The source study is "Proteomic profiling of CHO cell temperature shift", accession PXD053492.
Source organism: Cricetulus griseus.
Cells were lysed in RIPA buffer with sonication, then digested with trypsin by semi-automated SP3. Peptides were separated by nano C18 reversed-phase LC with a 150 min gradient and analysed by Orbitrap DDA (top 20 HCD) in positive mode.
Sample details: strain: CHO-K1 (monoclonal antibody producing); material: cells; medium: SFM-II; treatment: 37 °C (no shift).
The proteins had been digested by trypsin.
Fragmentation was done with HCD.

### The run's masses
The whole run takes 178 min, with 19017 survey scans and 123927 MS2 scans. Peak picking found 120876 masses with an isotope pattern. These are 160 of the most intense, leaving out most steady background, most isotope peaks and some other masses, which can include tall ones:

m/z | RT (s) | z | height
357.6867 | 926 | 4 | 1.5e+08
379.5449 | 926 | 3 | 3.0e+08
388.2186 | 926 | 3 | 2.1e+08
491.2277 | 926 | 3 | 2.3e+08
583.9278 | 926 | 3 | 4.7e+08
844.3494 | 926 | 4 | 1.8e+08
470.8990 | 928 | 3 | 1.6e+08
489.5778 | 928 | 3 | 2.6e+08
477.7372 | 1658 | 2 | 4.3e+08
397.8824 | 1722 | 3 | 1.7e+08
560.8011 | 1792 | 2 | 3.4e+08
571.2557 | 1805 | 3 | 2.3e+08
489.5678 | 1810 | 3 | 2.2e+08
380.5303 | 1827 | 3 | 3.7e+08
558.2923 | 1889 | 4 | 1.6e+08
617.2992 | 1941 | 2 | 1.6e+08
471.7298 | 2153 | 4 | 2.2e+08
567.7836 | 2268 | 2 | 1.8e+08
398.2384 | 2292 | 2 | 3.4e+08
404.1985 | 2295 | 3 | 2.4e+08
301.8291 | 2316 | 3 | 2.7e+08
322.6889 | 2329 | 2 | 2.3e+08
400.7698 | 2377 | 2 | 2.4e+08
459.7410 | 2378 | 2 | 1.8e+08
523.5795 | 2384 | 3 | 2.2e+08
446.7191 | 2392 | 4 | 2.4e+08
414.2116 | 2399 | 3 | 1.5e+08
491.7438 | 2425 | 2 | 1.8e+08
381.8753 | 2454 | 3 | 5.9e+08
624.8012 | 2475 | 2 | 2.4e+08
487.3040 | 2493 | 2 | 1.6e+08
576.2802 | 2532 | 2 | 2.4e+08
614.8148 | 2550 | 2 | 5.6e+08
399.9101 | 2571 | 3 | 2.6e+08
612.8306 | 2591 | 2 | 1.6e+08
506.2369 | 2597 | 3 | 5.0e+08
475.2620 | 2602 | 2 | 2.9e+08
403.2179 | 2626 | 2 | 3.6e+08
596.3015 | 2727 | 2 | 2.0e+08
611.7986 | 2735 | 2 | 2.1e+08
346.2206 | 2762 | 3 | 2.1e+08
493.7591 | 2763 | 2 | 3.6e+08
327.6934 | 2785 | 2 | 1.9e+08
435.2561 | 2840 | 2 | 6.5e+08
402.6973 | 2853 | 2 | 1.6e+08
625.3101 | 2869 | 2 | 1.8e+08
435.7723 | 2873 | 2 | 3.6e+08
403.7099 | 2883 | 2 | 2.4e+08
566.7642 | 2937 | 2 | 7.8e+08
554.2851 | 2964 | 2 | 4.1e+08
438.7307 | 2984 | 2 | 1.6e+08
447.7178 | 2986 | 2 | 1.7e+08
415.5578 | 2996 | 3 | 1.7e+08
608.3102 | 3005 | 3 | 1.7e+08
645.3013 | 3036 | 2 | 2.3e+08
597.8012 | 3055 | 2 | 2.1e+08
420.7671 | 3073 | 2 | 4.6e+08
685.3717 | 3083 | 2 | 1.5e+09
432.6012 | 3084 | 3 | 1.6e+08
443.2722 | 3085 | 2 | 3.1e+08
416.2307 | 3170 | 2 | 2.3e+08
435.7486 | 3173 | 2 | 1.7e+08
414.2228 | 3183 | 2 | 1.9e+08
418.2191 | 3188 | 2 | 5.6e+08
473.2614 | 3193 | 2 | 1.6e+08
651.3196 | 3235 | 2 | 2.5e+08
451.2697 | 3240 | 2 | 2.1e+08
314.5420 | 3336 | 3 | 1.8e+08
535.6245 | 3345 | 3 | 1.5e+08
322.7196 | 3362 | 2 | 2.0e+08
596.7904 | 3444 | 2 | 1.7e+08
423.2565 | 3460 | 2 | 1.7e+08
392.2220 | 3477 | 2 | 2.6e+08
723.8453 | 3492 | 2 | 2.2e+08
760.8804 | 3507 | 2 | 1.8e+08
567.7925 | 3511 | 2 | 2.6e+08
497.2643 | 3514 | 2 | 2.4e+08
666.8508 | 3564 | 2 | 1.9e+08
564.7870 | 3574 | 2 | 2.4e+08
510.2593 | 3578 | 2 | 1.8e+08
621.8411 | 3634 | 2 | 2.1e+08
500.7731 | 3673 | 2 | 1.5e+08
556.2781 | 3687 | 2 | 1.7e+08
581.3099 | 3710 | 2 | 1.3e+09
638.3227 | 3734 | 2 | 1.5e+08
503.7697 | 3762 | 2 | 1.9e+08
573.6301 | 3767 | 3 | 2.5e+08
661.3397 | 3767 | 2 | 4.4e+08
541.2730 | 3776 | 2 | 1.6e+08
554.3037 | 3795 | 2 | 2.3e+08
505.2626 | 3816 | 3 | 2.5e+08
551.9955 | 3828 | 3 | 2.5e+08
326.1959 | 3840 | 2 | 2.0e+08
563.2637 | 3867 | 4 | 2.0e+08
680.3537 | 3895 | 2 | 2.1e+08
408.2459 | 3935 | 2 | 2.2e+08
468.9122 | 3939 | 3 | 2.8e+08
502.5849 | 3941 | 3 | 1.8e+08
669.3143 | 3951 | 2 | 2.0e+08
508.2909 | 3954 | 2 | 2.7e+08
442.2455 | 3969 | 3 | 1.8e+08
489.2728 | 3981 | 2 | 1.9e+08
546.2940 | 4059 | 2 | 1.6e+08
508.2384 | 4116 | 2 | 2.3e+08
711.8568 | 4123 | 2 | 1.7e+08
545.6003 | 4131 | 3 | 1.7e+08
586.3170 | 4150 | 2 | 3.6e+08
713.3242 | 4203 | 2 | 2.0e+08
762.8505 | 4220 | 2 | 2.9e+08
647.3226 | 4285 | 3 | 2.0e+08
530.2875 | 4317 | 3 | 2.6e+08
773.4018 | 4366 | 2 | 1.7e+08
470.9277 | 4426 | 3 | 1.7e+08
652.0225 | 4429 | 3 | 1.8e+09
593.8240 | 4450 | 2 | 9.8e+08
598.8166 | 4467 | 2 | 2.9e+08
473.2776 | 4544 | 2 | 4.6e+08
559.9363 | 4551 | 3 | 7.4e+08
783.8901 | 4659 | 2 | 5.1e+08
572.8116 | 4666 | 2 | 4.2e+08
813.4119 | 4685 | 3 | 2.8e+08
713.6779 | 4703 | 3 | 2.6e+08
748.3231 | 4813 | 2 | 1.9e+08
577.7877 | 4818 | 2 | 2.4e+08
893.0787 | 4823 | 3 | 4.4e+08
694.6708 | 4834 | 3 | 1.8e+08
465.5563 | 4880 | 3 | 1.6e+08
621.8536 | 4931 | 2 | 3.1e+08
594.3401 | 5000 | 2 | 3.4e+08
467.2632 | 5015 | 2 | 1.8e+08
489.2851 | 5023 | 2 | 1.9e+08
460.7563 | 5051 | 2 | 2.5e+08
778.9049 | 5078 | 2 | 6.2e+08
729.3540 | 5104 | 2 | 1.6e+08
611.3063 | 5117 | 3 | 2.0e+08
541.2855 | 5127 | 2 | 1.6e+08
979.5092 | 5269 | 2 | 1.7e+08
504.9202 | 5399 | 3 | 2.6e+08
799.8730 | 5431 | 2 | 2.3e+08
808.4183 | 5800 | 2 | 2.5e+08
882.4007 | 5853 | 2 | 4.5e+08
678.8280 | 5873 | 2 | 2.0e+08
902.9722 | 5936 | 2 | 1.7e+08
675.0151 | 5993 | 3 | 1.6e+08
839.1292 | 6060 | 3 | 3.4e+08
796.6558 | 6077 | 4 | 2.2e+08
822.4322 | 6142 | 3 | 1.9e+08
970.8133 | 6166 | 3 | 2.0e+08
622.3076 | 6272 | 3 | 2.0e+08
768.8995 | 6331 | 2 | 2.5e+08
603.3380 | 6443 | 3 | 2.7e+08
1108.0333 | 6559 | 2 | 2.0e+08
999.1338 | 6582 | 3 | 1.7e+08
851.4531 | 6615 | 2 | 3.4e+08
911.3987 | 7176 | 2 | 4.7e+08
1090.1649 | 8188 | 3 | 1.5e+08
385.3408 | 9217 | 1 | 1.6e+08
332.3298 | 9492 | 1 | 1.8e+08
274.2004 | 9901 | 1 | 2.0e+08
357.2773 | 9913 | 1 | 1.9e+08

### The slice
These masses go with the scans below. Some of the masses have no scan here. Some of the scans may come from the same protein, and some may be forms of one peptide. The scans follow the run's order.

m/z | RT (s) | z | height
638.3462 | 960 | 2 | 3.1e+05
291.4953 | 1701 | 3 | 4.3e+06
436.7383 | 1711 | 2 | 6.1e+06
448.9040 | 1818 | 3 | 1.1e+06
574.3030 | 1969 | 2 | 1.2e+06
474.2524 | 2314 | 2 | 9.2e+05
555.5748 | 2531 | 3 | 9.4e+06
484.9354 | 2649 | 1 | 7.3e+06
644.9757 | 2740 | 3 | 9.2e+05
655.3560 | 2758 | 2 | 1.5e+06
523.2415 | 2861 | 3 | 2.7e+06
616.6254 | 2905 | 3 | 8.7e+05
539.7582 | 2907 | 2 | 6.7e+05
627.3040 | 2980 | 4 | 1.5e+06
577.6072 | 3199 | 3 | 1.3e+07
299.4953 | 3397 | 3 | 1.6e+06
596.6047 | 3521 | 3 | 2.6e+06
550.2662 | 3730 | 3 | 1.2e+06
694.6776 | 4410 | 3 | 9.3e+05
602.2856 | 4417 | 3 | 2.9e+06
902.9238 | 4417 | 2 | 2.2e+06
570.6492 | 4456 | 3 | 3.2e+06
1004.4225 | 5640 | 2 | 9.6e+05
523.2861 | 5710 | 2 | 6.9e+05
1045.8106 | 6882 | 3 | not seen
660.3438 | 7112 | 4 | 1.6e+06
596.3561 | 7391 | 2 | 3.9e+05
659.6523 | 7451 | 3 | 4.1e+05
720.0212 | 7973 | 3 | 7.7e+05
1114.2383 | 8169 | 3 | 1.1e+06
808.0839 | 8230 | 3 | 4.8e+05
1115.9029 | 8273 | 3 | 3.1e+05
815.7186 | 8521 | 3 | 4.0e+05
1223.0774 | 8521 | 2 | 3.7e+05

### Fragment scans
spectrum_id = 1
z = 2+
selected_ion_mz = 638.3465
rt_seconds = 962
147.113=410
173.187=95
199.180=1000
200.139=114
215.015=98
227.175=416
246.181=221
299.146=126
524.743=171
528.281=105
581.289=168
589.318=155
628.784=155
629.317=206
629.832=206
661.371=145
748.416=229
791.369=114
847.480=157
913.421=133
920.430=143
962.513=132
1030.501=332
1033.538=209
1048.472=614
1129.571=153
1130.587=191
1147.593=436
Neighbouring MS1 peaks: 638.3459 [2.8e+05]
Assignments: {"147.113": "y1", "246.181": "y2", "528.281": "b5", "629.832": "parent-NH3^2", "748.416": "y7", "847.480": "y8", "913.421": "b9-H2O", "962.513": "y9", "1030.501": "b10", "1033.538": "y10", "1129.571": "b11", "1130.587": "y11-NH3", "1147.593": "y11"}
Peptide: KNADVSSQTVVK (confidence 99%)
Protein: Protein PRRC2C isoform X2 (Prrc2c, A0A9J7JSD1)

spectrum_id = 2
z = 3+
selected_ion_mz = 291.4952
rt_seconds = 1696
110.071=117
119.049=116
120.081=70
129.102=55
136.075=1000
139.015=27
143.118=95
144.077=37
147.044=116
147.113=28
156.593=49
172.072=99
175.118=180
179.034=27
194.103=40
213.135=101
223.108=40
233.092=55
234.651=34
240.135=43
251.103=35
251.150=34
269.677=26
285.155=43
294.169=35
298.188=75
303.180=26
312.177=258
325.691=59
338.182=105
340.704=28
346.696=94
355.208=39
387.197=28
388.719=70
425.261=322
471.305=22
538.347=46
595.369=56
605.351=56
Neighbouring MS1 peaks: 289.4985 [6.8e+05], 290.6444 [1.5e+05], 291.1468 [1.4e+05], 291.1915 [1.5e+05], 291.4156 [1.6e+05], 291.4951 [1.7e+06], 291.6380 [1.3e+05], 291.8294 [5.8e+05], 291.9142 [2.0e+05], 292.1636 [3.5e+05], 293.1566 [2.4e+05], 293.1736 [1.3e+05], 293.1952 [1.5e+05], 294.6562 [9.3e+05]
Assignments: {"110.071": "imm H", "136.075": "imm Y", "144.077": "internal-NG-CO", "156.593": "y2^2", "172.072": "internal-NG", "175.118": "y1", "213.135": "y3^2", "251.150": "internal-IH", "269.677": "y4^2", "285.155": "internal-NGL", "294.169": "y2-H2O", "298.188": "y5^2", "312.177": "y2", "346.696": "y6-NH3^2", "355.208": "y6^2", "425.261": "y3", "538.347": "y4", "595.369": "y5"}
Peptide: YNGLIHR (confidence 99%)
Protein: Large ribosomal subunit protein eL28 (Rpl28, A0A061HU34)

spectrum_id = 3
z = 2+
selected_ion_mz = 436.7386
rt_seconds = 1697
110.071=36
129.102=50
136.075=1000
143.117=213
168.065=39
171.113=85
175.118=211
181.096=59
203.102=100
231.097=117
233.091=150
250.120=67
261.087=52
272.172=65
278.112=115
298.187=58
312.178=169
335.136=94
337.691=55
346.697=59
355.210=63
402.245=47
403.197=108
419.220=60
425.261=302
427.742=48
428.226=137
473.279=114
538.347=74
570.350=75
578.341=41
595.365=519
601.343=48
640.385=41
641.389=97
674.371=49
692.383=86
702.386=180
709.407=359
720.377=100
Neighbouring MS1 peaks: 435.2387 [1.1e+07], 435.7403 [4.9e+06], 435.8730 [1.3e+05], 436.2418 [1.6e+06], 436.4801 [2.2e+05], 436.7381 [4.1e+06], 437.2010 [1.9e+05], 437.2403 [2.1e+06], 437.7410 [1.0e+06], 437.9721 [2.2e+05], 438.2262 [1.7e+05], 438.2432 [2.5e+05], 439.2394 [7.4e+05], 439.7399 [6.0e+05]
The same neutral mass as scan 2, at another charge and at about the same time. Recurring here: scan 2's y1, y2, y3, y4, y5, y5^2 and y6^2.
Assignments: {"110.071": "imm H", "136.075": "imm Y", "143.117": "internal-GL-CO", "171.113": "internal-GL", "175.118": "y1", "250.120": "a2", "261.087": "b2-NH3", "278.112": "b2", "298.187": "y5^2", "312.178": "y2", "335.136": "b3", "346.697": "y6-NH3^2", "355.210": "y6^2", "425.261": "y3", "427.742": "parent-H2O^2", "428.226": "parent-NH3^2", "538.347": "y4", "578.341": "y5-NH3", "595.365": "y5", "692.383": "y6-NH3", "709.407": "y6"}
Peptide: YNGLIHR (confidence 99%)
Protein: Large ribosomal subunit protein eL28 (Rpl28, A0A061HU34)

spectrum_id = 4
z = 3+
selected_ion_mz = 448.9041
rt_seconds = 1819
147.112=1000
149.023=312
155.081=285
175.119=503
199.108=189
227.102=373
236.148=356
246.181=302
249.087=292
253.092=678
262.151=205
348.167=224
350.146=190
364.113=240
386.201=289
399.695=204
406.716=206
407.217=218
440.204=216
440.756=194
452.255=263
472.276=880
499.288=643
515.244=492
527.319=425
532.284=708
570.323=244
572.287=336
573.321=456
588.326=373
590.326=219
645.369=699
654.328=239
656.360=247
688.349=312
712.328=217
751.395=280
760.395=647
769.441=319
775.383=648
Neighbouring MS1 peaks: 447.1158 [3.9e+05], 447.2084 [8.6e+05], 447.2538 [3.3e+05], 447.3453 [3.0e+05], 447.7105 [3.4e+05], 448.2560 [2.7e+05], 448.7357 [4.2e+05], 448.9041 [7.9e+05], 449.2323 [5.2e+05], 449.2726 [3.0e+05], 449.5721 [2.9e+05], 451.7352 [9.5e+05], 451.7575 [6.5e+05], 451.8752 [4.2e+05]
Assignments: {"147.112": "y1", "246.181": "y2", "386.201": "b4", "472.276": "y4", "499.288": "b5", "570.323": "b6", "573.321": "y5", "688.349": "y6", "775.383": "y7"}
Peptide: AKGEIASDTPEVK (confidence 99%)
Protein: WD repeat and HMG-box DNA-binding protein 1 (Wdhd1, A0A9J7J6Y6)

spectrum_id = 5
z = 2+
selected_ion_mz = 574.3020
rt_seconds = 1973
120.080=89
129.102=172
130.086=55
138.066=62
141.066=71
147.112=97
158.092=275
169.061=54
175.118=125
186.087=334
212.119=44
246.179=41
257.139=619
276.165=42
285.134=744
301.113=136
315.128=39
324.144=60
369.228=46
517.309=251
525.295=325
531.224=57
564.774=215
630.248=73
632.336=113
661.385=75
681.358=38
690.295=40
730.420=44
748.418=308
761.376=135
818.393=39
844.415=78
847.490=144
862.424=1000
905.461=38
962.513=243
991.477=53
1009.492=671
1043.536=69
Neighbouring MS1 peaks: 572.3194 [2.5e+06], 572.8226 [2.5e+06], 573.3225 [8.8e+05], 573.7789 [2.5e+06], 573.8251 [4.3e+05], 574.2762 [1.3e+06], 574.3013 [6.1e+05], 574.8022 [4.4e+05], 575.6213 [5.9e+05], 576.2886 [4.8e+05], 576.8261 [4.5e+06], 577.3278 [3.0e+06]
Relative to scan 1, the neutral mass is about 128.09 Da lighter. The peaks in common include that scan's y1, y2, y7, y8 and y9.
Assignments: {"129.102": "y1-H2O", "130.086": "y1-NH3", "147.112": "y1", "158.092": "a2", "169.061": "b2-NH3", "186.087": "b2", "246.179": "y2", "301.113": "b3", "661.385": "y6", "748.418": "y7", "847.490": "y8", "962.513": "y9"}
Peptide: NADVSSQTVVK (confidence 99%)
Protein: Protein PRRC2C isoform X2 (Prrc2c, A0A9J7JSD1)
Likely co-fragmented peptide: HFTEDIQTR, 2+, precursor 573.78. Ions: y1 175.118, y2 276.165, b2 285.134, y4 517.309, b5 630.248, y5 632.336, y6 761.376, y7 862.424, y8 1009.492

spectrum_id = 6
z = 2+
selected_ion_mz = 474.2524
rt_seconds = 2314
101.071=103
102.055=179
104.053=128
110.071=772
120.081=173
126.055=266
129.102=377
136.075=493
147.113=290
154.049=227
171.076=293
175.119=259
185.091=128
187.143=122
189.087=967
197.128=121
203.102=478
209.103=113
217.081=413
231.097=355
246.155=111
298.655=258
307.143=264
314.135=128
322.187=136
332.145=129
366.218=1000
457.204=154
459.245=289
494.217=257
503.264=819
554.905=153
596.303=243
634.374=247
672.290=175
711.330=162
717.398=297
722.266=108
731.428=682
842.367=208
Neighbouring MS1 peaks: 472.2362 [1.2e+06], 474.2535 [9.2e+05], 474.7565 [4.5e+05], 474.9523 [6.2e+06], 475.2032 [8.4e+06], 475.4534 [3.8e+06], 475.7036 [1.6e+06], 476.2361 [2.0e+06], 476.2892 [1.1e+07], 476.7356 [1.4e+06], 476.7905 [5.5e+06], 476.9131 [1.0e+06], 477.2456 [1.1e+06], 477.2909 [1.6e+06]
Assignments: {"102.055": "imm E", "129.102": "y1-H2O", "147.113": "y1", "189.087": "a2", "217.081": "b2", "314.135": "b3", "366.218": "y7^2", "634.374": "y6", "731.428": "y7"}
Peptide: SEPSVSITK (confidence 90%)
Protein: Protein PRRC2C isoform X2 (Prrc2c, A0A9J7JSD1)
Likely co-fragmented peptide: SEEAHAEDSVMDHHFR, 4+, precursor 474.95. Ions: y1 175.119, y2 322.187, y3 459.245, y4 596.303, y5 711.330, y6 842.367

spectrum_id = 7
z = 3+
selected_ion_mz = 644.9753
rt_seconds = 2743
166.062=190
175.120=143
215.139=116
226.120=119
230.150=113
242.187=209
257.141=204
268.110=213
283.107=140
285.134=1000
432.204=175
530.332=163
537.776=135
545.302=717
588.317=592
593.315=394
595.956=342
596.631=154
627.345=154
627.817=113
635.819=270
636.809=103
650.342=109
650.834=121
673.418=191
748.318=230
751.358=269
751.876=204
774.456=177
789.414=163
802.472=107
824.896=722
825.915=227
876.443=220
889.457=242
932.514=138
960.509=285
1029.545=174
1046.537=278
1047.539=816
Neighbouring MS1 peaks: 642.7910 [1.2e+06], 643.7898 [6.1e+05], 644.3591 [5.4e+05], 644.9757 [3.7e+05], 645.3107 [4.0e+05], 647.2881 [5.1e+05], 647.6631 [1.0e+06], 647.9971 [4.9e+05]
Assignments: {"175.120": "y1", "226.120": "internal-PQ", "230.150": "internal-TK", "257.141": "a2", "285.134": "b2", "432.204": "b3", "545.302": "y5", "593.315": "y11^2", "595.956": "y16^3", "650.342": "y12^2", "748.318": "b6", "751.358": "y14^2", "774.456": "y7", "824.896": "y15^2", "889.457": "y8", "960.509": "y9"}
Peptide: FHFSDNPQADTKPVSSR (confidence 99%)
Protein: Bromodomain adjacent to zinc finger domain protein 1A (H671_5g14938, A0A061I383)

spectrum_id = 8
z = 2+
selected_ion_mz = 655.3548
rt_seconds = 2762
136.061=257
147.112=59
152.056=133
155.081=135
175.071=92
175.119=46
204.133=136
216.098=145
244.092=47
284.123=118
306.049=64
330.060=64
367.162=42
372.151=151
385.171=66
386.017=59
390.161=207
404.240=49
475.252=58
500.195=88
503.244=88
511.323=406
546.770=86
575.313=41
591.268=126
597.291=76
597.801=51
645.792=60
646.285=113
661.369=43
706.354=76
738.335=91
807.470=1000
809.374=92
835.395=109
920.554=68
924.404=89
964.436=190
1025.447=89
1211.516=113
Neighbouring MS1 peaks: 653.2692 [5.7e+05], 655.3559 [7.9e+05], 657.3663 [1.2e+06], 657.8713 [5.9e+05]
Assignments: {"147.112": "y1", "175.071": "b2", "216.098": "internal-SQ", "244.092": "b3-H2O", "372.151": "b4-H2O", "390.161": "b4", "404.240": "y8^2", "475.252": "a5", "503.244": "b5", "511.323": "y5", "807.470": "y8", "920.554": "y9"}
Peptide: SSSQIPAQPPVAK (confidence 90%)
Protein: Protein PRRC2C isoform X2 (Prrc2c, A0A9J7JSD1)

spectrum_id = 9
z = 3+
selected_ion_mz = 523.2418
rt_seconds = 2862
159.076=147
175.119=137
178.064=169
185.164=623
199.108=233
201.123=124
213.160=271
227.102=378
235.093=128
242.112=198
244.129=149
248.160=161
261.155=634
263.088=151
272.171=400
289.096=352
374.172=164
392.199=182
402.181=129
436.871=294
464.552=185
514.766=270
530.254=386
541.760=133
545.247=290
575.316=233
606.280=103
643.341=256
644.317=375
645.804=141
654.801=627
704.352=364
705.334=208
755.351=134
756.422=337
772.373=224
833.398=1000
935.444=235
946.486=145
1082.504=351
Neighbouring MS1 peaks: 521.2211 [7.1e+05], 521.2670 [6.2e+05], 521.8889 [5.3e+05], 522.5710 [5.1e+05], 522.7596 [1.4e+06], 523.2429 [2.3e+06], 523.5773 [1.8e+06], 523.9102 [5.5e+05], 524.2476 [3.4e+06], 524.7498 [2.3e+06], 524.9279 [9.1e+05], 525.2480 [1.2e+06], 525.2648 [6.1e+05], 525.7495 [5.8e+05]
Assignments: {"159.076": "b2", "242.112": "b3-H2O", "248.160": "y2", "374.172": "internal-PEF", "436.871": "y10^3", "541.760": "y8^2", "545.247": "y4", "606.280": "y9^2", "644.317": "y5", "645.804": "y10-H2O^2", "654.801": "y10^2", "705.334": "y11^2", "755.351": "y6-NH3", "772.373": "y6", "935.444": "y7", "1082.504": "y8"}
Peptide: ASTPEFYQVC(+57.02)HTK (confidence 99%)
Protein: Actin-related protein 3 (Actr3, G3GZE6)

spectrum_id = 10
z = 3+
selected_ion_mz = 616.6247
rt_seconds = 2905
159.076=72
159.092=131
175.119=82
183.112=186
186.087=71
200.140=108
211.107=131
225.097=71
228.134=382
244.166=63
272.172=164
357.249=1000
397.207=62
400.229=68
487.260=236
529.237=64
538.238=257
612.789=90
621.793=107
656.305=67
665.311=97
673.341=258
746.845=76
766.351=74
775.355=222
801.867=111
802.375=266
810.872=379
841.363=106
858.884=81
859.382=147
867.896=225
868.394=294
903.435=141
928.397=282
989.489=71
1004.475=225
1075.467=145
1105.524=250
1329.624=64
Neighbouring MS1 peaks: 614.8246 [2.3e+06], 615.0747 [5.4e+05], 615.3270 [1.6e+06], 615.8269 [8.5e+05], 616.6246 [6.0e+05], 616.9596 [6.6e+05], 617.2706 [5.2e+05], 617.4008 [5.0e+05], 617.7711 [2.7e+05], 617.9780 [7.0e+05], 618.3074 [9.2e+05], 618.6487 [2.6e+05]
Assignments: {"159.092": "imm W", "175.119": "y1", "186.087": "internal-NA", "200.140": "a2", "211.107": "b2-NH3", "225.097": "internal-SH", "228.134": "b2", "272.172": "y2", "400.229": "y3", "487.260": "y4", "612.789": "y10-H2O^2", "621.793": "y10^2", "656.305": "y5-NH3", "665.311": "y11^2", "673.341": "y5", "746.845": "y12^2", "766.351": "y13-H2O^2", "775.355": "y13^2", "801.867": "y14-H2O^2", "802.375": "y6", "810.872": "y14^2", "858.884": "y15-H2O^2", "859.382": "y15-NH3^2", "867.896": "y15^2", "868.394": "y15^2 13C", "903.435": "y7", "1004.475": "y8", "1105.524": "y9", "1329.624": "y11"}
Peptide: LNAGYSHTTTEWSQPR (confidence 99%)
Protein: WD repeat and HMG-box DNA-binding protein 1 (Wdhd1, A0A9J7J6Y6)

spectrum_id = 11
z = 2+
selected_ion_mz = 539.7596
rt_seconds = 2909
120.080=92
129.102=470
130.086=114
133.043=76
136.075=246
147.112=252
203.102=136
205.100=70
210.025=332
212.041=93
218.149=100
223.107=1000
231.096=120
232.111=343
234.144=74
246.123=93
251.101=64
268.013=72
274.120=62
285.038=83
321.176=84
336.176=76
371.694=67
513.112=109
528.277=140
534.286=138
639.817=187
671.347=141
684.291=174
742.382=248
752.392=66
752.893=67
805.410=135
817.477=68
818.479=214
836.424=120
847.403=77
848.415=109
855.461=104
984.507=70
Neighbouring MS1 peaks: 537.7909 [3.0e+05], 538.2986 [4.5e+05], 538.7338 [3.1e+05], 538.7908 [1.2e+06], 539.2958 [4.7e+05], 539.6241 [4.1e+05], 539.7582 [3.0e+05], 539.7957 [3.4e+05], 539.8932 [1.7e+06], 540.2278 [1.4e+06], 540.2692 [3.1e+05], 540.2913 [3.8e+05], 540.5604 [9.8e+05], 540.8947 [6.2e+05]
Assignments: {"129.102": "y1-H2O", "130.086": "y1-NH3", "147.112": "y1", "203.102": "a2", "231.096": "b2", "848.415": "y7"}
Peptide: TEVMDDLQK (confidence 90%)
Protein: Serine/threonine-protein kinase SIK3 (A0A8C2LEI3)

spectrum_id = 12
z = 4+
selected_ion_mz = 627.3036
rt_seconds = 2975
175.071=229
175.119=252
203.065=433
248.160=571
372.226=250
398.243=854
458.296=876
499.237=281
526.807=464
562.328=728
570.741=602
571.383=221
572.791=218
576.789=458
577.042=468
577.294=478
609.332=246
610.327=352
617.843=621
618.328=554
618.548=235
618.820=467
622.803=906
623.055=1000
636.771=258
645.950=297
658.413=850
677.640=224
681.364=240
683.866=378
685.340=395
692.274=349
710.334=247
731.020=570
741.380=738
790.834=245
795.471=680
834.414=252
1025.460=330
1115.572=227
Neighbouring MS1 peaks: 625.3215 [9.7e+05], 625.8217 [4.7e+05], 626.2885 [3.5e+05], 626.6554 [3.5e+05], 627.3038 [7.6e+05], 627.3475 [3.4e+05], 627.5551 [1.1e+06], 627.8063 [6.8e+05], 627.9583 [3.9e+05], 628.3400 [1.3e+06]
Assignments: {"175.071": "a2", "203.065": "b2", "248.160": "y2", "398.243": "y7^2", "458.296": "y4", "526.807": "y10^2", "562.328": "y11^2", "570.741": "b10^2", "571.383": "y5", "576.789": "y21^4", "577.042": "y21^4 13C", "577.294": "y21^4 13C2", "617.843": "y12-NH3^2", "622.803": "parent-H2O^4", "623.055": "parent-NH3^4", "645.950": "b18^3", "658.413": "y6", "683.866": "y13^2", "685.340": "y19^3", "692.274": "b12^2", "710.334": "b6", "731.020": "y20^3", "741.380": "y14^2", "790.834": "b15-H2O^2", "795.471": "y7", "834.414": "y16^2", "1025.460": "b9"}
Peptide: SDLHKEEGEDDQAGSIHSLPLTK (confidence 99%)
Protein: WD repeat and HMG-box DNA-binding protein 1 (Wdhd1, A0A9J7J6Y6)

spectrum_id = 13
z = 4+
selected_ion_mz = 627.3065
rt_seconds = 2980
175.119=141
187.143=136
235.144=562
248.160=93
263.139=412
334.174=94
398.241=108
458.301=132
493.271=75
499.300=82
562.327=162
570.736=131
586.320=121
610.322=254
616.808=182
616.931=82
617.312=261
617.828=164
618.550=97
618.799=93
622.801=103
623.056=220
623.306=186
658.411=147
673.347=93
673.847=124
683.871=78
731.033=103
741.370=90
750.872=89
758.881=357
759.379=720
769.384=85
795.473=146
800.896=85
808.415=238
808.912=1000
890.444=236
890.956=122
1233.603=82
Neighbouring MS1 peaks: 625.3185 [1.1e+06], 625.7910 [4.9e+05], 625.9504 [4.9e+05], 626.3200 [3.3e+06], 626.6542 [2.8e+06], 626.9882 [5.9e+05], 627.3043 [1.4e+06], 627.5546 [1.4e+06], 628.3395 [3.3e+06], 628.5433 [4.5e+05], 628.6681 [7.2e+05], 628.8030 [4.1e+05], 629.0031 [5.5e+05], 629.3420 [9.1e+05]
The same precursor as scan 12 and at about the same time. The peaks in common include that scan's y4, y6, y7, y7^2, y11^2, y13^2, y14^2 and y20^3.
Assignments: {"248.160": "y2", "398.241": "y7^2", "458.301": "y4", "562.327": "y11^2", "570.736": "b10^2", "616.931": "b17^3", "622.801": "parent-H2O^4", "623.056": "parent-NH3^4", "623.306": "parent-NH3^4 13C", "658.411": "y6", "683.871": "y13^2", "731.033": "y20^3", "741.370": "y14^2", "795.473": "y7"}
Peptide: SDLHKEEGEDDQAGSIHSLPLTK (confidence 90%)
Protein: WD repeat and HMG-box DNA-binding protein 1 (Wdhd1, A0A9J7J6Y6)

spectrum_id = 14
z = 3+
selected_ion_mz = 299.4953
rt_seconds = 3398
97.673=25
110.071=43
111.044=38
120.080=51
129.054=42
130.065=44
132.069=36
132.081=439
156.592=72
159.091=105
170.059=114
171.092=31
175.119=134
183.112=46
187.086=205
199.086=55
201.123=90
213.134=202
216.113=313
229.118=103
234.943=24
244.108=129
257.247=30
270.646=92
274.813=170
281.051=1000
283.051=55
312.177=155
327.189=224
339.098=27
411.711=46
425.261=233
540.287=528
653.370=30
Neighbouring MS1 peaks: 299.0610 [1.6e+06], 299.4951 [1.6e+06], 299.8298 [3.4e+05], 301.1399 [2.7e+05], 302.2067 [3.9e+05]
Assignments: {"110.071": "imm H", "156.592": "y2^2", "159.091": "imm W", "175.119": "y1", "201.123": "internal-ID-CO", "213.134": "y3^2", "216.113": "a2", "229.118": "internal-ID", "244.108": "b2", "270.646": "y4^2", "312.177": "y2", "327.189": "y5^2", "425.261": "y3", "540.287": "y4", "653.370": "y5"}
Peptide: GWIDLHR (confidence 99%)
Protein: UPF0183 protein C16orf70-like (I79_016505, G3HZJ9)

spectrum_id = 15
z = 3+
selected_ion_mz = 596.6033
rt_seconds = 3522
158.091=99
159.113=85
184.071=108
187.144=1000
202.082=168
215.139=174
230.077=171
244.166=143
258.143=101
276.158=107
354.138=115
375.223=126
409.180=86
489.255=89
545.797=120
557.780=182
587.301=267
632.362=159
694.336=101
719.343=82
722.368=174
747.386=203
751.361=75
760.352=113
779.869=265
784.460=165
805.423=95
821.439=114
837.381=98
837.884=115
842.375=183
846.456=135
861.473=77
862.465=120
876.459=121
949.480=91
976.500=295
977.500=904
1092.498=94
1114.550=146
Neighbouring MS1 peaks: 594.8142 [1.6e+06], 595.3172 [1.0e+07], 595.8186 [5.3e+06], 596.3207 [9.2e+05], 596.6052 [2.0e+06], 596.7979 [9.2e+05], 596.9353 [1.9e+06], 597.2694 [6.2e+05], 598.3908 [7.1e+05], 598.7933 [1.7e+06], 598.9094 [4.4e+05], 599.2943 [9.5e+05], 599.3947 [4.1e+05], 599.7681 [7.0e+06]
Assignments: {"202.082": "a2", "230.077": "b2", "258.143": "y2-H2O", "276.158": "y2", "375.223": "y3", "489.255": "y9^2", "557.780": "y10^2", "632.362": "y6", "694.336": "y12^2", "747.386": "y7", "751.361": "y13^2", "779.869": "y14^2", "837.381": "y15^2", "837.884": "y15^2 13C", "846.456": "y8", "977.500": "y9", "1114.550": "y10"}
Peptide: NDGNC(+57.02)IHMVDSGIVEK (confidence 99%)
Protein: Rap1 GTPase-GDP dissociation stimulator 1 (Rap1gds1, A0A8C2MET5)

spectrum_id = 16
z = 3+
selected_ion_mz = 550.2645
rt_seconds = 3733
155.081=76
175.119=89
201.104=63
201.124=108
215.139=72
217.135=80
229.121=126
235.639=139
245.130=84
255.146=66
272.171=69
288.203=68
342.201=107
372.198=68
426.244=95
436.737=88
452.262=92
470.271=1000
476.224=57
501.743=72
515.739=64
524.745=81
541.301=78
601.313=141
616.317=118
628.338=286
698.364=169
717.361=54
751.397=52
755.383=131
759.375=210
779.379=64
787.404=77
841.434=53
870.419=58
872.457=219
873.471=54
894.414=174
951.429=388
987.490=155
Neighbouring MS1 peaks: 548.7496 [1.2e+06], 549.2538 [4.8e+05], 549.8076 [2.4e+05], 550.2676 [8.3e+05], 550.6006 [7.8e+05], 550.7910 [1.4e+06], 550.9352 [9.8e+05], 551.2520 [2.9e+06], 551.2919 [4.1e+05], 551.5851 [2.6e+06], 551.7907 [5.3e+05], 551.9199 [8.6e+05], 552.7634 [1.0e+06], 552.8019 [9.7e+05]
Assignments: {"155.081": "internal-GP", "175.119": "y1", "217.135": "internal-PF-CO", "235.639": "y4^2", "245.130": "internal-PF", "255.146": "y2-NH3", "272.171": "y2", "372.198": "b3", "452.262": "y4-H2O", "470.271": "y4", "476.224": "b8^2", "515.739": "b9-H2O^2", "524.745": "b9^2", "601.313": "y5", "616.317": "b5", "698.364": "y6", "717.361": "y12^2", "755.383": "y7", "779.379": "b6", "870.419": "y8", "894.414": "b7", "951.429": "b8"}
Peptide: SQRPFYDGPMPTPR (confidence 99%)
Protein: WD repeat and HMG-box DNA-binding protein 1 (Wdhd1, A0A9J7J6Y6)

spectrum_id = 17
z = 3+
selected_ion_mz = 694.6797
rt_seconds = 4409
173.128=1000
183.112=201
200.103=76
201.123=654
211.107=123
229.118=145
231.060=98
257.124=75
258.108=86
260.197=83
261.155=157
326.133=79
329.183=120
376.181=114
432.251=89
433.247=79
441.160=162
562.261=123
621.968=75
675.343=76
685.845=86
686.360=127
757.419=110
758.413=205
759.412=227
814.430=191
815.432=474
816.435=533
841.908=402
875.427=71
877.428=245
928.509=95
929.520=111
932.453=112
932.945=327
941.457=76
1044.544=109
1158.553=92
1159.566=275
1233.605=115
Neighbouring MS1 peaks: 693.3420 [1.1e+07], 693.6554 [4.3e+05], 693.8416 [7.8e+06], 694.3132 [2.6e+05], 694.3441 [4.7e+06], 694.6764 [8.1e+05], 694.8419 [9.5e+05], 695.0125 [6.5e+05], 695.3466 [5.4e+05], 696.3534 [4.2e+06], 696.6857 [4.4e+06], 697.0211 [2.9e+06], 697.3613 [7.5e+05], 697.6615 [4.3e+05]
Assignments: {"173.128": "a2", "183.112": "b2-H2O", "200.103": "internal-QA", "201.123": "b2", "261.155": "y2", "329.183": "b3", "376.181": "y3", "562.261": "y4", "675.343": "y5", "841.908": "y15^2", "875.427": "y7", "877.428": "y16^2", "932.453": "y17-H2O^2", "932.945": "y17-NH3^2", "941.457": "y17^2", "1159.566": "y10-NH3", "1233.605": "y11"}
Peptide: SIQAPQSHGSLTAELWDNK (confidence 99%)
Protein: Protein PRRC2C isoform X2 (Prrc2c, A0A9J7JSD1)

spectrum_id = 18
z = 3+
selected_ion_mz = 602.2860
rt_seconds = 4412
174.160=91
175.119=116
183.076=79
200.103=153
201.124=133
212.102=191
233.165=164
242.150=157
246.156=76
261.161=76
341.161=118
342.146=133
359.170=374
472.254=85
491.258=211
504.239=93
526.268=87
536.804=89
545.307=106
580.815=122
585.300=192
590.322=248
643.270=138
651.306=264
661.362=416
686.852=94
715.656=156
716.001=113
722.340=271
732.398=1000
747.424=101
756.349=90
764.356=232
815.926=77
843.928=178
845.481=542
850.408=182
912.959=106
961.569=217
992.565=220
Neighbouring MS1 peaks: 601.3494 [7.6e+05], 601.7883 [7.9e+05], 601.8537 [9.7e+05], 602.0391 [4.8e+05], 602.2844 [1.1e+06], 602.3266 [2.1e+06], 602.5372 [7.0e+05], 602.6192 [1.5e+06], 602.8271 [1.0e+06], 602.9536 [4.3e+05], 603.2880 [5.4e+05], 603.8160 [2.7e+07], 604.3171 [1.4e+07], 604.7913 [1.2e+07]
Assignments: {"175.119": "y1", "183.076": "b2-NH3", "200.103": "b2", "246.156": "y2", "504.239": "y4", "643.270": "b6", "651.306": "y5", "722.340": "y6", "756.349": "b7", "850.408": "y7"}
Peptide: AQQEDAIAQQAFEEAR (confidence 99%)
Protein: UPF0183 protein C16orf70-like (I79_016505, G3HZJ9)
Likely co-fragmented peptide: NPFLAAVTTNR, 2+, precursor 602.32. Ions: b2 212.102, b3 359.170, b4 472.254, y4 491.258, y5 590.322, y6 661.362, y7 732.398, y8 845.481

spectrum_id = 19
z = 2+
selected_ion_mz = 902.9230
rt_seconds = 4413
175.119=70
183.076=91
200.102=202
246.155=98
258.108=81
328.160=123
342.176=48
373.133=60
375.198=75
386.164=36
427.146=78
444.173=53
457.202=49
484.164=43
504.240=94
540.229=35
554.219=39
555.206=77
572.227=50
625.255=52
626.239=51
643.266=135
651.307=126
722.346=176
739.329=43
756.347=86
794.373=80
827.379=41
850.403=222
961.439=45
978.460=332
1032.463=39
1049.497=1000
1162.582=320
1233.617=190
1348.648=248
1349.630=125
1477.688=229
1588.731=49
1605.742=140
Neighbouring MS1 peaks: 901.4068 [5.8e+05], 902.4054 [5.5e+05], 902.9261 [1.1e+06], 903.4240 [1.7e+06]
The same neutral mass as scan 18, in a different charge state and at about the same time. The peaks in common include scan 18's b6, b7, y1, y2, y4, y5, y6 and y7.
Assignments: {"175.119": "y1", "183.076": "b2-NH3", "200.102": "b2", "246.155": "y2", "258.108": "internal-QE", "328.160": "b3", "373.133": "internal-QED", "375.198": "y3", "386.164": "internal-QQE", "444.173": "internal-QEDA", "457.202": "b4", "504.240": "y4", "554.219": "b5-H2O", "555.206": "b5-NH3", "572.227": "b5", "625.255": "b6-H2O", "626.239": "b6-NH3", "643.266": "b6", "651.307": "y5", "722.346": "y6", "739.329": "b7-NH3", "756.347": "b7", "794.373": "y14-H2O^2", "827.379": "b8", "850.403": "y7", "961.439": "y8-NH3", "978.460": "y8", "1032.463": "y9-NH3", "1049.497": "y9", "1162.582": "y10", "1233.617": "y11", "1348.648": "y12", "1477.688": "y13", "1588.731": "y14-NH3", "1605.742": "y14"}
Peptide: AQQEDAIAQQAFEEAR (confidence 99%)
Protein: UPF0183 protein C16orf70-like (I79_016505, G3HZJ9)

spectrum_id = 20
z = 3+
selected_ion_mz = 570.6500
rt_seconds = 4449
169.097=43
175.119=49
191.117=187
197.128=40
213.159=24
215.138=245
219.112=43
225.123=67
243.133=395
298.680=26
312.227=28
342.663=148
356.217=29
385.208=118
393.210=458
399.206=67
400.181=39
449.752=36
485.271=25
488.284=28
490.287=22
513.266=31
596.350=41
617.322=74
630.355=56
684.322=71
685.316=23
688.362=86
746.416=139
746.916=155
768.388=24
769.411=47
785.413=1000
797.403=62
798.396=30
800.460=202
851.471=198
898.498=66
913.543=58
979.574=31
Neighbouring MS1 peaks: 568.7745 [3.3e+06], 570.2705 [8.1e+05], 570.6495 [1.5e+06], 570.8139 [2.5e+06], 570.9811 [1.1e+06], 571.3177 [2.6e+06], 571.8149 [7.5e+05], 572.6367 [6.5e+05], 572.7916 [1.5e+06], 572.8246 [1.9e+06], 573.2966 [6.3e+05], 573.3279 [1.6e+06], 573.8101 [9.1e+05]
Assignments: {"175.119": "y1", "342.663": "b5^2", "399.206": "b6^2", "630.355": "y5", "684.322": "b5", "769.411": "a6", "797.403": "b6", "800.460": "y7", "913.543": "y8"}
Peptide: FRHENIIGINDIIR (confidence 85%)
Protein: Mitogen-activated protein kinase (Mapk1, A0A8C2QMB3)

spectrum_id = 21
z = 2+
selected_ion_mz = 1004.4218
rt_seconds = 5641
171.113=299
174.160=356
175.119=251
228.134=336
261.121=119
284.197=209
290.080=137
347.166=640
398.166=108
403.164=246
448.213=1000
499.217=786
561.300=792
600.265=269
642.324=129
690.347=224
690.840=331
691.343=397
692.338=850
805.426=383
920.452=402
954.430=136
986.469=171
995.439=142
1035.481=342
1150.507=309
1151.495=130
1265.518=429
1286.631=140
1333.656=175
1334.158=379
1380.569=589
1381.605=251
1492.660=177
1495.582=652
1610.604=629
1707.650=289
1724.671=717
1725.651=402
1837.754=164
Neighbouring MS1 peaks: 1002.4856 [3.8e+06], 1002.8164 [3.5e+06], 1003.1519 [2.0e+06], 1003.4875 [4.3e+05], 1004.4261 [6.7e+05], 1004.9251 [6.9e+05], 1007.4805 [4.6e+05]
Assignments: {"171.113": "b2", "175.119": "y1", "228.134": "internal-IN", "284.197": "b3", "347.166": "y3", "448.213": "y4", "561.300": "y5", "692.338": "y6", "805.426": "y7", "920.452": "y8", "995.439": "parent-H2O^2", "1035.481": "y9", "1150.507": "y10", "1265.518": "y11", "1380.569": "y12", "1495.582": "y13", "1610.604": "y14", "1707.650": "y15-NH3", "1724.671": "y15", "1837.754": "y16"}
Peptide: GIINDDDDDDDLMLTGDR (confidence 99%)
Protein: WD repeat and HMG-box DNA-binding protein 1 (Wdhd1, A0A9J7J6Y6)

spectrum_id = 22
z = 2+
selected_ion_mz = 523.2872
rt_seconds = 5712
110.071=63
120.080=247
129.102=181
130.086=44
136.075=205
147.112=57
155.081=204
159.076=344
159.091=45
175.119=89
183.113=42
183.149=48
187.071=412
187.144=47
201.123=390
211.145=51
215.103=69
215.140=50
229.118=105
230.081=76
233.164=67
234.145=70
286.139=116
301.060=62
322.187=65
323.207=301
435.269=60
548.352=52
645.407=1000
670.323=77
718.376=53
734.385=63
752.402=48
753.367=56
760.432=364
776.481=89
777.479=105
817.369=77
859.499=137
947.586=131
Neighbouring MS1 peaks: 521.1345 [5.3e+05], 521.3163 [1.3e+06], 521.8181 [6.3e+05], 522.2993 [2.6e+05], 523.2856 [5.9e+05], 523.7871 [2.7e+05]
Assignments: {"120.080": "imm F", "159.076": "a2", "175.119": "y1", "183.149": "internal-PL-CO", "187.071": "b2", "211.145": "internal-PL", "215.103": "internal-VD", "286.139": "b3", "322.187": "y2", "323.207": "y5^2", "435.269": "y3", "548.352": "y4", "645.407": "y5", "760.432": "y6", "859.499": "y7"}
Peptide: DAVDPLLFR (confidence 99%)
Protein: Bromodomain adjacent to zinc finger domain protein 1A (H671_5g14938, A0A061I383)

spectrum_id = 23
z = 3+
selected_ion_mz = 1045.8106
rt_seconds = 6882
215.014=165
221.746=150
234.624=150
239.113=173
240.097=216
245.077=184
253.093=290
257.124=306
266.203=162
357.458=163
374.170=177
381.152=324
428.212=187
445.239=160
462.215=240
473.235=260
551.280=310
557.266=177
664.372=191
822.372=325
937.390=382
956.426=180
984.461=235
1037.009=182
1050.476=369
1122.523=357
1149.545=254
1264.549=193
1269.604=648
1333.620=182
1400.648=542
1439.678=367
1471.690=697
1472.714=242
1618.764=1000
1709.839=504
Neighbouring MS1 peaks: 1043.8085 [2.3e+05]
Assignments: {"239.113": "b2-H2O", "240.097": "b2-NH3", "257.124": "b2", "462.215": "y4", "557.266": "b10-H2O^2", "822.372": "y7", "937.390": "y8", "1050.476": "y9", "1149.545": "y10"}
Peptide: QQPEPTVHVDAFLYDEDVIDSLC(+57.02)EEGK picked at isotope +2 (confidence 90%)
Protein: Bromodomain adjacent to zinc finger domain protein 1A (H671_5g14938, A0A061I383)

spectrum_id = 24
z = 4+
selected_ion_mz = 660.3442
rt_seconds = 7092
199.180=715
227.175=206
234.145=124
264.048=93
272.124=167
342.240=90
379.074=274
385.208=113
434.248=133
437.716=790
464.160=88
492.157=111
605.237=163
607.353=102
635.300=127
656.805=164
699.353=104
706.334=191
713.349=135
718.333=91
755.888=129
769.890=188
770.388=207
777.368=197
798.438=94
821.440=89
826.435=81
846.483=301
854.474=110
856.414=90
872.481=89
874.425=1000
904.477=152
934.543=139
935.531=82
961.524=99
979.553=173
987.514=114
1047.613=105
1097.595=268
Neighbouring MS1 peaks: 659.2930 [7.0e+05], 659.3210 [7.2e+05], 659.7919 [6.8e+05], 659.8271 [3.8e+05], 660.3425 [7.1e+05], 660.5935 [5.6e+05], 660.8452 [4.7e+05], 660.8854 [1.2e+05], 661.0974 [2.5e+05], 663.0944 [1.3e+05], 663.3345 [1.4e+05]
Assignments: none made
Peptide: not identified

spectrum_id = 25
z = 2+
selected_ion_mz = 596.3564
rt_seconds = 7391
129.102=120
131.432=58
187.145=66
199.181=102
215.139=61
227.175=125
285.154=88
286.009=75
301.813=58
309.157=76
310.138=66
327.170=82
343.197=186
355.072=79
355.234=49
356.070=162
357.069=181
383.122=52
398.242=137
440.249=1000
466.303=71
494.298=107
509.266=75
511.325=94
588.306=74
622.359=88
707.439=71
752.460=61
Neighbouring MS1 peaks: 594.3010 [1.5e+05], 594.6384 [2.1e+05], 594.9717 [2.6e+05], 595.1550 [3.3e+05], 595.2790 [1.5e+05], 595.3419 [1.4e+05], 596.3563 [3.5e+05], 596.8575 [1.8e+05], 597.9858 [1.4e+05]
Assignments: {"199.181": "a2", "227.175": "b2", "285.154": "internal-LGN", "309.157": "internal-PPN", "343.197": "y3", "355.234": "internal-LLQ", "398.242": "b4", "440.249": "y4", "494.298": "b5-NH3", "511.325": "b5", "752.460": "b7"}
Peptide: ILGNLLQPPNL (confidence 99%)
Protein: Bifunctional coenzyme A synthase (Coasy, G3HLX5)

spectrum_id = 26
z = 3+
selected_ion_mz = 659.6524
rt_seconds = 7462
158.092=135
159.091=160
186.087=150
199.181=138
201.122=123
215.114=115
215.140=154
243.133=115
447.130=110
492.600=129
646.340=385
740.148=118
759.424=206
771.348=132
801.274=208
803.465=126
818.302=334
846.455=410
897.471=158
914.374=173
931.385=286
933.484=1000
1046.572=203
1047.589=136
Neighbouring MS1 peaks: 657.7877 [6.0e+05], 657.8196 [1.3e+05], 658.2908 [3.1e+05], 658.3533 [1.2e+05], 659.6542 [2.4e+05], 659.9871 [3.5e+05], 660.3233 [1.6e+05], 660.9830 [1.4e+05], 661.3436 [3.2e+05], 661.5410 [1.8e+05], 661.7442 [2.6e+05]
Assignments: {"158.092": "a2", "186.087": "b2", "201.122": "internal-IS", "215.140": "internal-EL-CO", "243.133": "internal-EL", "646.340": "y5", "759.424": "y6", "801.274": "b7-NH3", "818.302": "b7", "846.455": "y7", "931.385": "b8", "933.484": "y8", "1046.572": "y9"}
Peptide: NADMQEELISSLEEQLK (confidence 90%)
Protein: Pogo transposable element with ZNF domain (Pogz, G3H306)

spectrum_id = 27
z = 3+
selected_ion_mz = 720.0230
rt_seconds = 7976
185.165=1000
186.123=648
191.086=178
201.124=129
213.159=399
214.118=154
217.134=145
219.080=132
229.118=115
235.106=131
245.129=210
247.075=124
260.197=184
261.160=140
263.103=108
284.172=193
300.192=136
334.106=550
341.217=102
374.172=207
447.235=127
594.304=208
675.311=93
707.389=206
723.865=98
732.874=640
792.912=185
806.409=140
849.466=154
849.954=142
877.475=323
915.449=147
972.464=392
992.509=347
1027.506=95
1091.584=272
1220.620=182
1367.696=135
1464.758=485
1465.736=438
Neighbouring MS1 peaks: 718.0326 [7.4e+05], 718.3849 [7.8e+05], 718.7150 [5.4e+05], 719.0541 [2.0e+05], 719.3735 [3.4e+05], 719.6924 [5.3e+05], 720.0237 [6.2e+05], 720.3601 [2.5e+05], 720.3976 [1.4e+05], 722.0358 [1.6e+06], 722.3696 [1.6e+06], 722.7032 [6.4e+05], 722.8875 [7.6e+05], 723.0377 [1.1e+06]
Assignments: {"185.165": "a2", "191.086": "internal-SM-CO", "201.124": "internal-LS", "213.159": "b2", "217.134": "internal-FP-CO", "219.080": "internal-SM", "229.118": "internal-EV", "235.106": "internal-DF-CO", "245.129": "internal-FP", "247.075": "internal-MD", "261.160": "internal-LF", "263.103": "internal-DF", "284.172": "y2", "300.192": "b3", "334.106": "internal-SMD", "374.172": "internal-PFE", "447.235": "y3", "594.304": "y4", "675.311": "b6-H2O", "707.389": "y5", "723.865": "y12-H2O^2", "732.874": "y12^2", "806.409": "y13^2", "992.509": "y8", "1091.584": "y9", "1220.620": "y10", "1367.696": "y11", "1464.758": "y12"}
Peptide: VLSMDFPFEVDGLLFYHK picked at isotope +1 (confidence 99%)
Protein: Snurportin-1 (Snupn, A0A8C2LGB4)

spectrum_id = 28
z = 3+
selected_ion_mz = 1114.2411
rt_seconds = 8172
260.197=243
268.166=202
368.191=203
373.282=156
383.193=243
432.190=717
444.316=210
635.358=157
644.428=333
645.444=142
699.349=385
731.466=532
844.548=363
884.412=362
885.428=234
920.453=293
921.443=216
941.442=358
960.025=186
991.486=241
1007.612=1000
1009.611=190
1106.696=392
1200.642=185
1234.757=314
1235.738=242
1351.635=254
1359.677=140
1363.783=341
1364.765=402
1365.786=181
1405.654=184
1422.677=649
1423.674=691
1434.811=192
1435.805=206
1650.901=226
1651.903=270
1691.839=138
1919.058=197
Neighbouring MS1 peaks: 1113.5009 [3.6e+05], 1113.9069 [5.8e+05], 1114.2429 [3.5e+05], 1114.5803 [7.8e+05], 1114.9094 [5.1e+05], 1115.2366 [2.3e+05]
Assignments: {"260.197": "y2", "268.166": "internal-PGL", "368.191": "b5-CH4SO", "373.282": "y3", "383.193": "internal-PAVD", "432.190": "b5", "444.316": "y4", "644.428": "y6", "699.349": "b8", "731.466": "y7", "844.548": "y8", "941.442": "b11", "1007.612": "y9", "1106.696": "y10", "1234.757": "y11", "1351.635": "b15", "1363.783": "y12", "1405.654": "b16-NH3", "1422.677": "b16", "1423.674": "b16 13C", "1434.811": "y13", "1435.805": "y13 13C", "1650.901": "y15", "1651.903": "y15 13C"}
Peptide: LGGGM(+15.99)PGLGQGPPTDAPAVDTAEQVYISSLALLK picked at isotope +1 (confidence 55%) / LGGGM(+15.99)PGLGQGPPTDAPAVDTAEQ(+0.98)VYISSLALLK (confidence 30%)
The 1 Da shift has two readings: isotope or deamidation.
Protein: 26S proteasome non-ATPase regulatory subunit 14 (Psmd14, G3I179)

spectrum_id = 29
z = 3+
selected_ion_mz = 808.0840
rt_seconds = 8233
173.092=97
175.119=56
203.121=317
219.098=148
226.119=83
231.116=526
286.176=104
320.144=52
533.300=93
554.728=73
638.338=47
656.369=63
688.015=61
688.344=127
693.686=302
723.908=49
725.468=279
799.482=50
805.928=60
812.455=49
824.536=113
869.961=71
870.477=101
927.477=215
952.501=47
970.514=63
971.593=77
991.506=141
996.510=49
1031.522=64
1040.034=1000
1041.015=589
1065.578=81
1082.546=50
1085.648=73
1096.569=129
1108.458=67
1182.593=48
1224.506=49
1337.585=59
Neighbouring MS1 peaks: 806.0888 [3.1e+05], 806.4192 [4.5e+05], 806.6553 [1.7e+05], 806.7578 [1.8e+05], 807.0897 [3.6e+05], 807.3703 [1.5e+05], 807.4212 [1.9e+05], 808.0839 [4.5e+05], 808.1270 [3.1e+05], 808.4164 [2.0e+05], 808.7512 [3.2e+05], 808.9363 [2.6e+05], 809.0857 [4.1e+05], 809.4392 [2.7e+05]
Assignments: {"175.119": "y1", "203.121": "a2", "226.119": "internal-PQ", "231.116": "b2", "693.686": "y18^3", "723.908": "y13^2", "725.468": "y7", "824.536": "y8", "869.961": "y15^2", "927.477": "y16^2", "971.593": "y9", "991.506": "y17^2", "1031.522": "y18-NH3^2", "1040.034": "y18^2", "1085.648": "y10", "1096.569": "y19^2", "1224.506": "b10"}
Peptide: VMIPQDEYPEINFVGLLIGPR, carrying a sodium ion in place of a proton (+21.982 Da) at an undetermined site (confidence 90%)
Protein: Splicing factor 1 (Sf1, A0A8C2LG00)

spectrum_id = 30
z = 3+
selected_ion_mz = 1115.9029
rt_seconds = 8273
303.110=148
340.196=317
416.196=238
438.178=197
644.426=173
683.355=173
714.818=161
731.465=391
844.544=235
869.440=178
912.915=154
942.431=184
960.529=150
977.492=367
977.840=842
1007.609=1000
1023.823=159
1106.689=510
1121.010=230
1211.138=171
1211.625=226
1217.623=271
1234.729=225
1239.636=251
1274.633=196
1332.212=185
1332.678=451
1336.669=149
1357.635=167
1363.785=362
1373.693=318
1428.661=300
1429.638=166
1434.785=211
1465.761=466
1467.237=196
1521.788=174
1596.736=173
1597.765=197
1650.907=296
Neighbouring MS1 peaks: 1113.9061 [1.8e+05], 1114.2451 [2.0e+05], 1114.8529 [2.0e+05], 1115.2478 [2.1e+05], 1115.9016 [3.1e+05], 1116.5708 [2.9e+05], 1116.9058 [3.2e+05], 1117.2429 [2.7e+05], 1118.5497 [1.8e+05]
Assignments: {"303.110": "internal-GGGM", "416.196": "b5", "644.426": "y6", "683.355": "b8", "731.465": "y7", "844.544": "y8", "1007.609": "y9", "1106.689": "y10", "1211.138": "y23^2", "1234.729": "y11", "1239.636": "y24^2", "1357.635": "b15", "1363.785": "y12", "1428.661": "b16", "1465.761": "y29^2", "1596.736": "b18", "1650.907": "y15"}
Peptide: LGGGMPGLGQGPPTDAPAVDTAEQVYISSLALLK with a sodium ion in place of a proton (+21.982 Da); the site is not settled (confidence 40%)
Protein: 26S proteasome non-ATPase regulatory subunit 14 (Psmd14, G3I179), if the peptide is right

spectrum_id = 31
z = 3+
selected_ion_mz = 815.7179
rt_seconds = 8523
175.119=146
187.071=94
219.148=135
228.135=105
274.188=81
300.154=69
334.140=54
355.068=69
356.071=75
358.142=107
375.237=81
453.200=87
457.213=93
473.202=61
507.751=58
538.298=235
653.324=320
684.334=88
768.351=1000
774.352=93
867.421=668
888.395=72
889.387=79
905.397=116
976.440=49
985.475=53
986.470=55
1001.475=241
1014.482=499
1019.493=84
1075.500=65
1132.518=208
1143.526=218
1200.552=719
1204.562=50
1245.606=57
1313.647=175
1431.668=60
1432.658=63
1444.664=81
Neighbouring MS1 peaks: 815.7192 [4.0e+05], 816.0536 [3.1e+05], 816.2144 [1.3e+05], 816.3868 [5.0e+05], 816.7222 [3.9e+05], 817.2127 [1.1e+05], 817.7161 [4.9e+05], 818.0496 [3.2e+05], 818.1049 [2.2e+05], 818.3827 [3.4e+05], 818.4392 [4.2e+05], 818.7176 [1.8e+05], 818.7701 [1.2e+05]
Assignments: {"175.119": "y1", "187.071": "internal-GE", "228.135": "b3", "274.188": "y2", "300.154": "internal-LGE", "334.140": "internal-GEF", "358.142": "internal-PME", "375.237": "y3", "457.213": "internal-VPME", "507.751": "y8^2", "538.298": "y4", "653.324": "y5", "684.334": "b7", "768.351": "y6", "867.421": "y7", "888.395": "b9", "986.470": "y17-H2O^2", "1001.475": "b10", "1014.482": "y8", "1132.518": "b11", "1143.526": "y9", "1200.552": "y10", "1245.606": "b12", "1313.647": "y11", "1431.668": "b14", "1444.664": "y12"}
Peptide: AGVPMEVM(+15.99)GLMLGEFVDDYTVR (confidence 90%) / AGVPM(+15.99)EVMGLMLGEFVDDYTVR (confidence 10%)
Too few site-determining ions to place the modification firmly.
Protein: 26S proteasome non-ATPase regulatory subunit 14 (Psmd14, G3I179)

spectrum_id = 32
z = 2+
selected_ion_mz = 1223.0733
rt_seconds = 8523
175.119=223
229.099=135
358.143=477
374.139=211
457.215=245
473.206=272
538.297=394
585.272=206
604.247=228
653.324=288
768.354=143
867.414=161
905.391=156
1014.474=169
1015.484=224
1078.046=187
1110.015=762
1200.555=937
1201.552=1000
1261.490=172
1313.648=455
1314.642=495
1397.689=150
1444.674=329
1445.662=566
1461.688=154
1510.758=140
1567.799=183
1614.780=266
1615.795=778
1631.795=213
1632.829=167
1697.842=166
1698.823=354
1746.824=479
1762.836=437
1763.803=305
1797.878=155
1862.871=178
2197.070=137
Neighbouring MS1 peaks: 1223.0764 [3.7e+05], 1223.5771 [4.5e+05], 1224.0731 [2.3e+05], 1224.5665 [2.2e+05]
Same neutral mass as scan 31, in a different charge state and at about the same time. Recurring here: scan 31's y4, y5, y6, y7, y8, y10, y11 and y12.
Assignments: {"175.119": "y1", "358.143": "internal-PME", "538.297": "y4", "585.272": "b6", "604.247": "internal-PMEVM(+15.99)", "653.324": "y5", "768.354": "y6", "867.414": "y7", "1014.474": "y8", "1200.555": "y10", "1201.552": "y10 13C", "1313.648": "y11", "1314.642": "y11 13C", "1444.674": "y12", "1614.780": "y14"}
Peptide: AGVPMEVM(+15.99)GLMLGEFVDDYTVR (confidence 98%)
Protein: 26S proteasome non-ATPase regulatory subunit 14 (Psmd14, G3I179)

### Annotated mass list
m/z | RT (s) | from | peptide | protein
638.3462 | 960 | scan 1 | KNADVSSQTVVK | Prrc2c
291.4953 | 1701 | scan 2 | YNGLIHR | Rpl28
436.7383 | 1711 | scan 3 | YNGLIHR | Rpl28
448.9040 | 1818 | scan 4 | AKGEIASDTPEVK | Wdhd1
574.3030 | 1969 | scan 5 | NADVSSQTVVK | Prrc2c
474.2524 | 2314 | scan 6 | SEPSVSITK | Prrc2c
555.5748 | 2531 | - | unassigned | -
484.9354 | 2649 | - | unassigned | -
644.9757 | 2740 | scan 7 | FHFSDNPQADTKPVSSR | Bromodomain adjacent to zinc finger domain protein 1A (A0A061I383)
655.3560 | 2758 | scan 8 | SSSQIPAQPPVAK | Prrc2c
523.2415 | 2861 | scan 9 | ASTPEFYQVC(+57.02)HTK | Actr3
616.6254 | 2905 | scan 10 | LNAGYSHTTTEWSQPR | Wdhd1
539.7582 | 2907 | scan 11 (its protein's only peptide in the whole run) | TEVMDDLQK | Serine/threonine-protein kinase SIK3 (A0A8C2LEI3) (rests on one peptide)
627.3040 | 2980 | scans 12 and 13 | SDLHKEEGEDDQAGSIHSLPLTK | Wdhd1
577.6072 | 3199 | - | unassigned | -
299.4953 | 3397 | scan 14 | GWIDLHR | UPF0183 protein C16orf70-like (G3HZJ9)
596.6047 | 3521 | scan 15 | NDGNC(+57.02)IHMVDSGIVEK | Rap1gds1
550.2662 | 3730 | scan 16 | SQRPFYDGPMPTPR | Wdhd1
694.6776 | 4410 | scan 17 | SIQAPQSHGSLTAELWDNK | Prrc2c
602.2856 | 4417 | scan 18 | AQQEDAIAQQAFEEAR | UPF0183 protein C16orf70-like (G3HZJ9)
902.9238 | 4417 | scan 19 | AQQEDAIAQQAFEEAR | UPF0183 protein C16orf70-like (G3HZJ9)
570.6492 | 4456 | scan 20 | FRHENIIGINDIIR | Mapk1
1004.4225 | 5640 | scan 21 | GIINDDDDDDDLMLTGDR | Wdhd1
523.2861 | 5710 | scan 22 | DAVDPLLFR | Bromodomain adjacent to zinc finger domain protein 1A (A0A061I383)
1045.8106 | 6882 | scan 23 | QQPEPTVHVDAFLYDEDVIDSLC(+57.02)EEGK picked at isotope +2 | Bromodomain adjacent to zinc finger domain protein 1A (A0A061I383)
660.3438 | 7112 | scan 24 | unassigned | -
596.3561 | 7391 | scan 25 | ILGNLLQPPNL | Coasy
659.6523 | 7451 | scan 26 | NADMQEELISSLEEQLK | Pogz
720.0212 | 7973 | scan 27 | VLSMDFPFEVDGLLFYHK picked at isotope +1 | Snupn
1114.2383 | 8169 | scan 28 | LGGGM(+15.99)PGLGQGPPTDAPAVDTAEQVYISSLALLK picked at isotope +1 (uncertain) | Psmd14
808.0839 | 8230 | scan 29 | VMIPQDEYPEINFVGLLIGPR, carrying a sodium ion in place of a proton (+21.982 Da) at an undetermined site | Sf1
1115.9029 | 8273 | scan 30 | LGGGMPGLGQGPPTDAPAVDTAEQVYISSLALLK with a sodium ion in place of a proton (+21.982 Da); the site is not settled (only a guess) | Psmd14, if the peptide is right
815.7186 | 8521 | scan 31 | AGVPMEVM(+15.99)GLMLGEFVDDYTVR (site uncertain) | Psmd14
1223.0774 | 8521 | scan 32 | AGVPMEVM(+15.99)GLMLGEFVDDYTVR | Psmd14

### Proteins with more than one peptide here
- Scans 1, 5, 6, 8 and 17: 5 peptides of Protein PRRC2C isoform X2 (Prrc2c, A0A9J7JSD1). These scans cover residues 376-388, 927-935, 1497-1508 and 1947-1965 of its 2870 residues.
- Scans 4, 10, 12, 13, 16 and 21: 5 peptides of WD repeat and HMG-box DNA-binding protein 1 (Wdhd1, A0A9J7J6Y6). These scans cover residues 352-369, 391-427, 838-853 and 1066-1078 of its 1123 residues.
- Scans 7, 22 and 23: 3 peptides of Bromodomain adjacent to zinc finger domain protein 1A (H671_5g14938, A0A061I383). These scans cover residues 76-102, 488-496 and 1258-1274 of its 2044 residues.
- Scans 14, 18 and 19: 2 peptides of UPF0183 protein C16orf70-like (I79_016505, G3HZJ9). These scans cover residues 57-63 and 77-92 of its 620 residues.
- Scans 28, 31 and 32: 2 peptides of 26S proteasome non-ATPase regulatory subunit 14 (Psmd14, G3I179). These scans cover residues 7-40 and 47-68 of its 310 residues. Scan 30 may belong here too.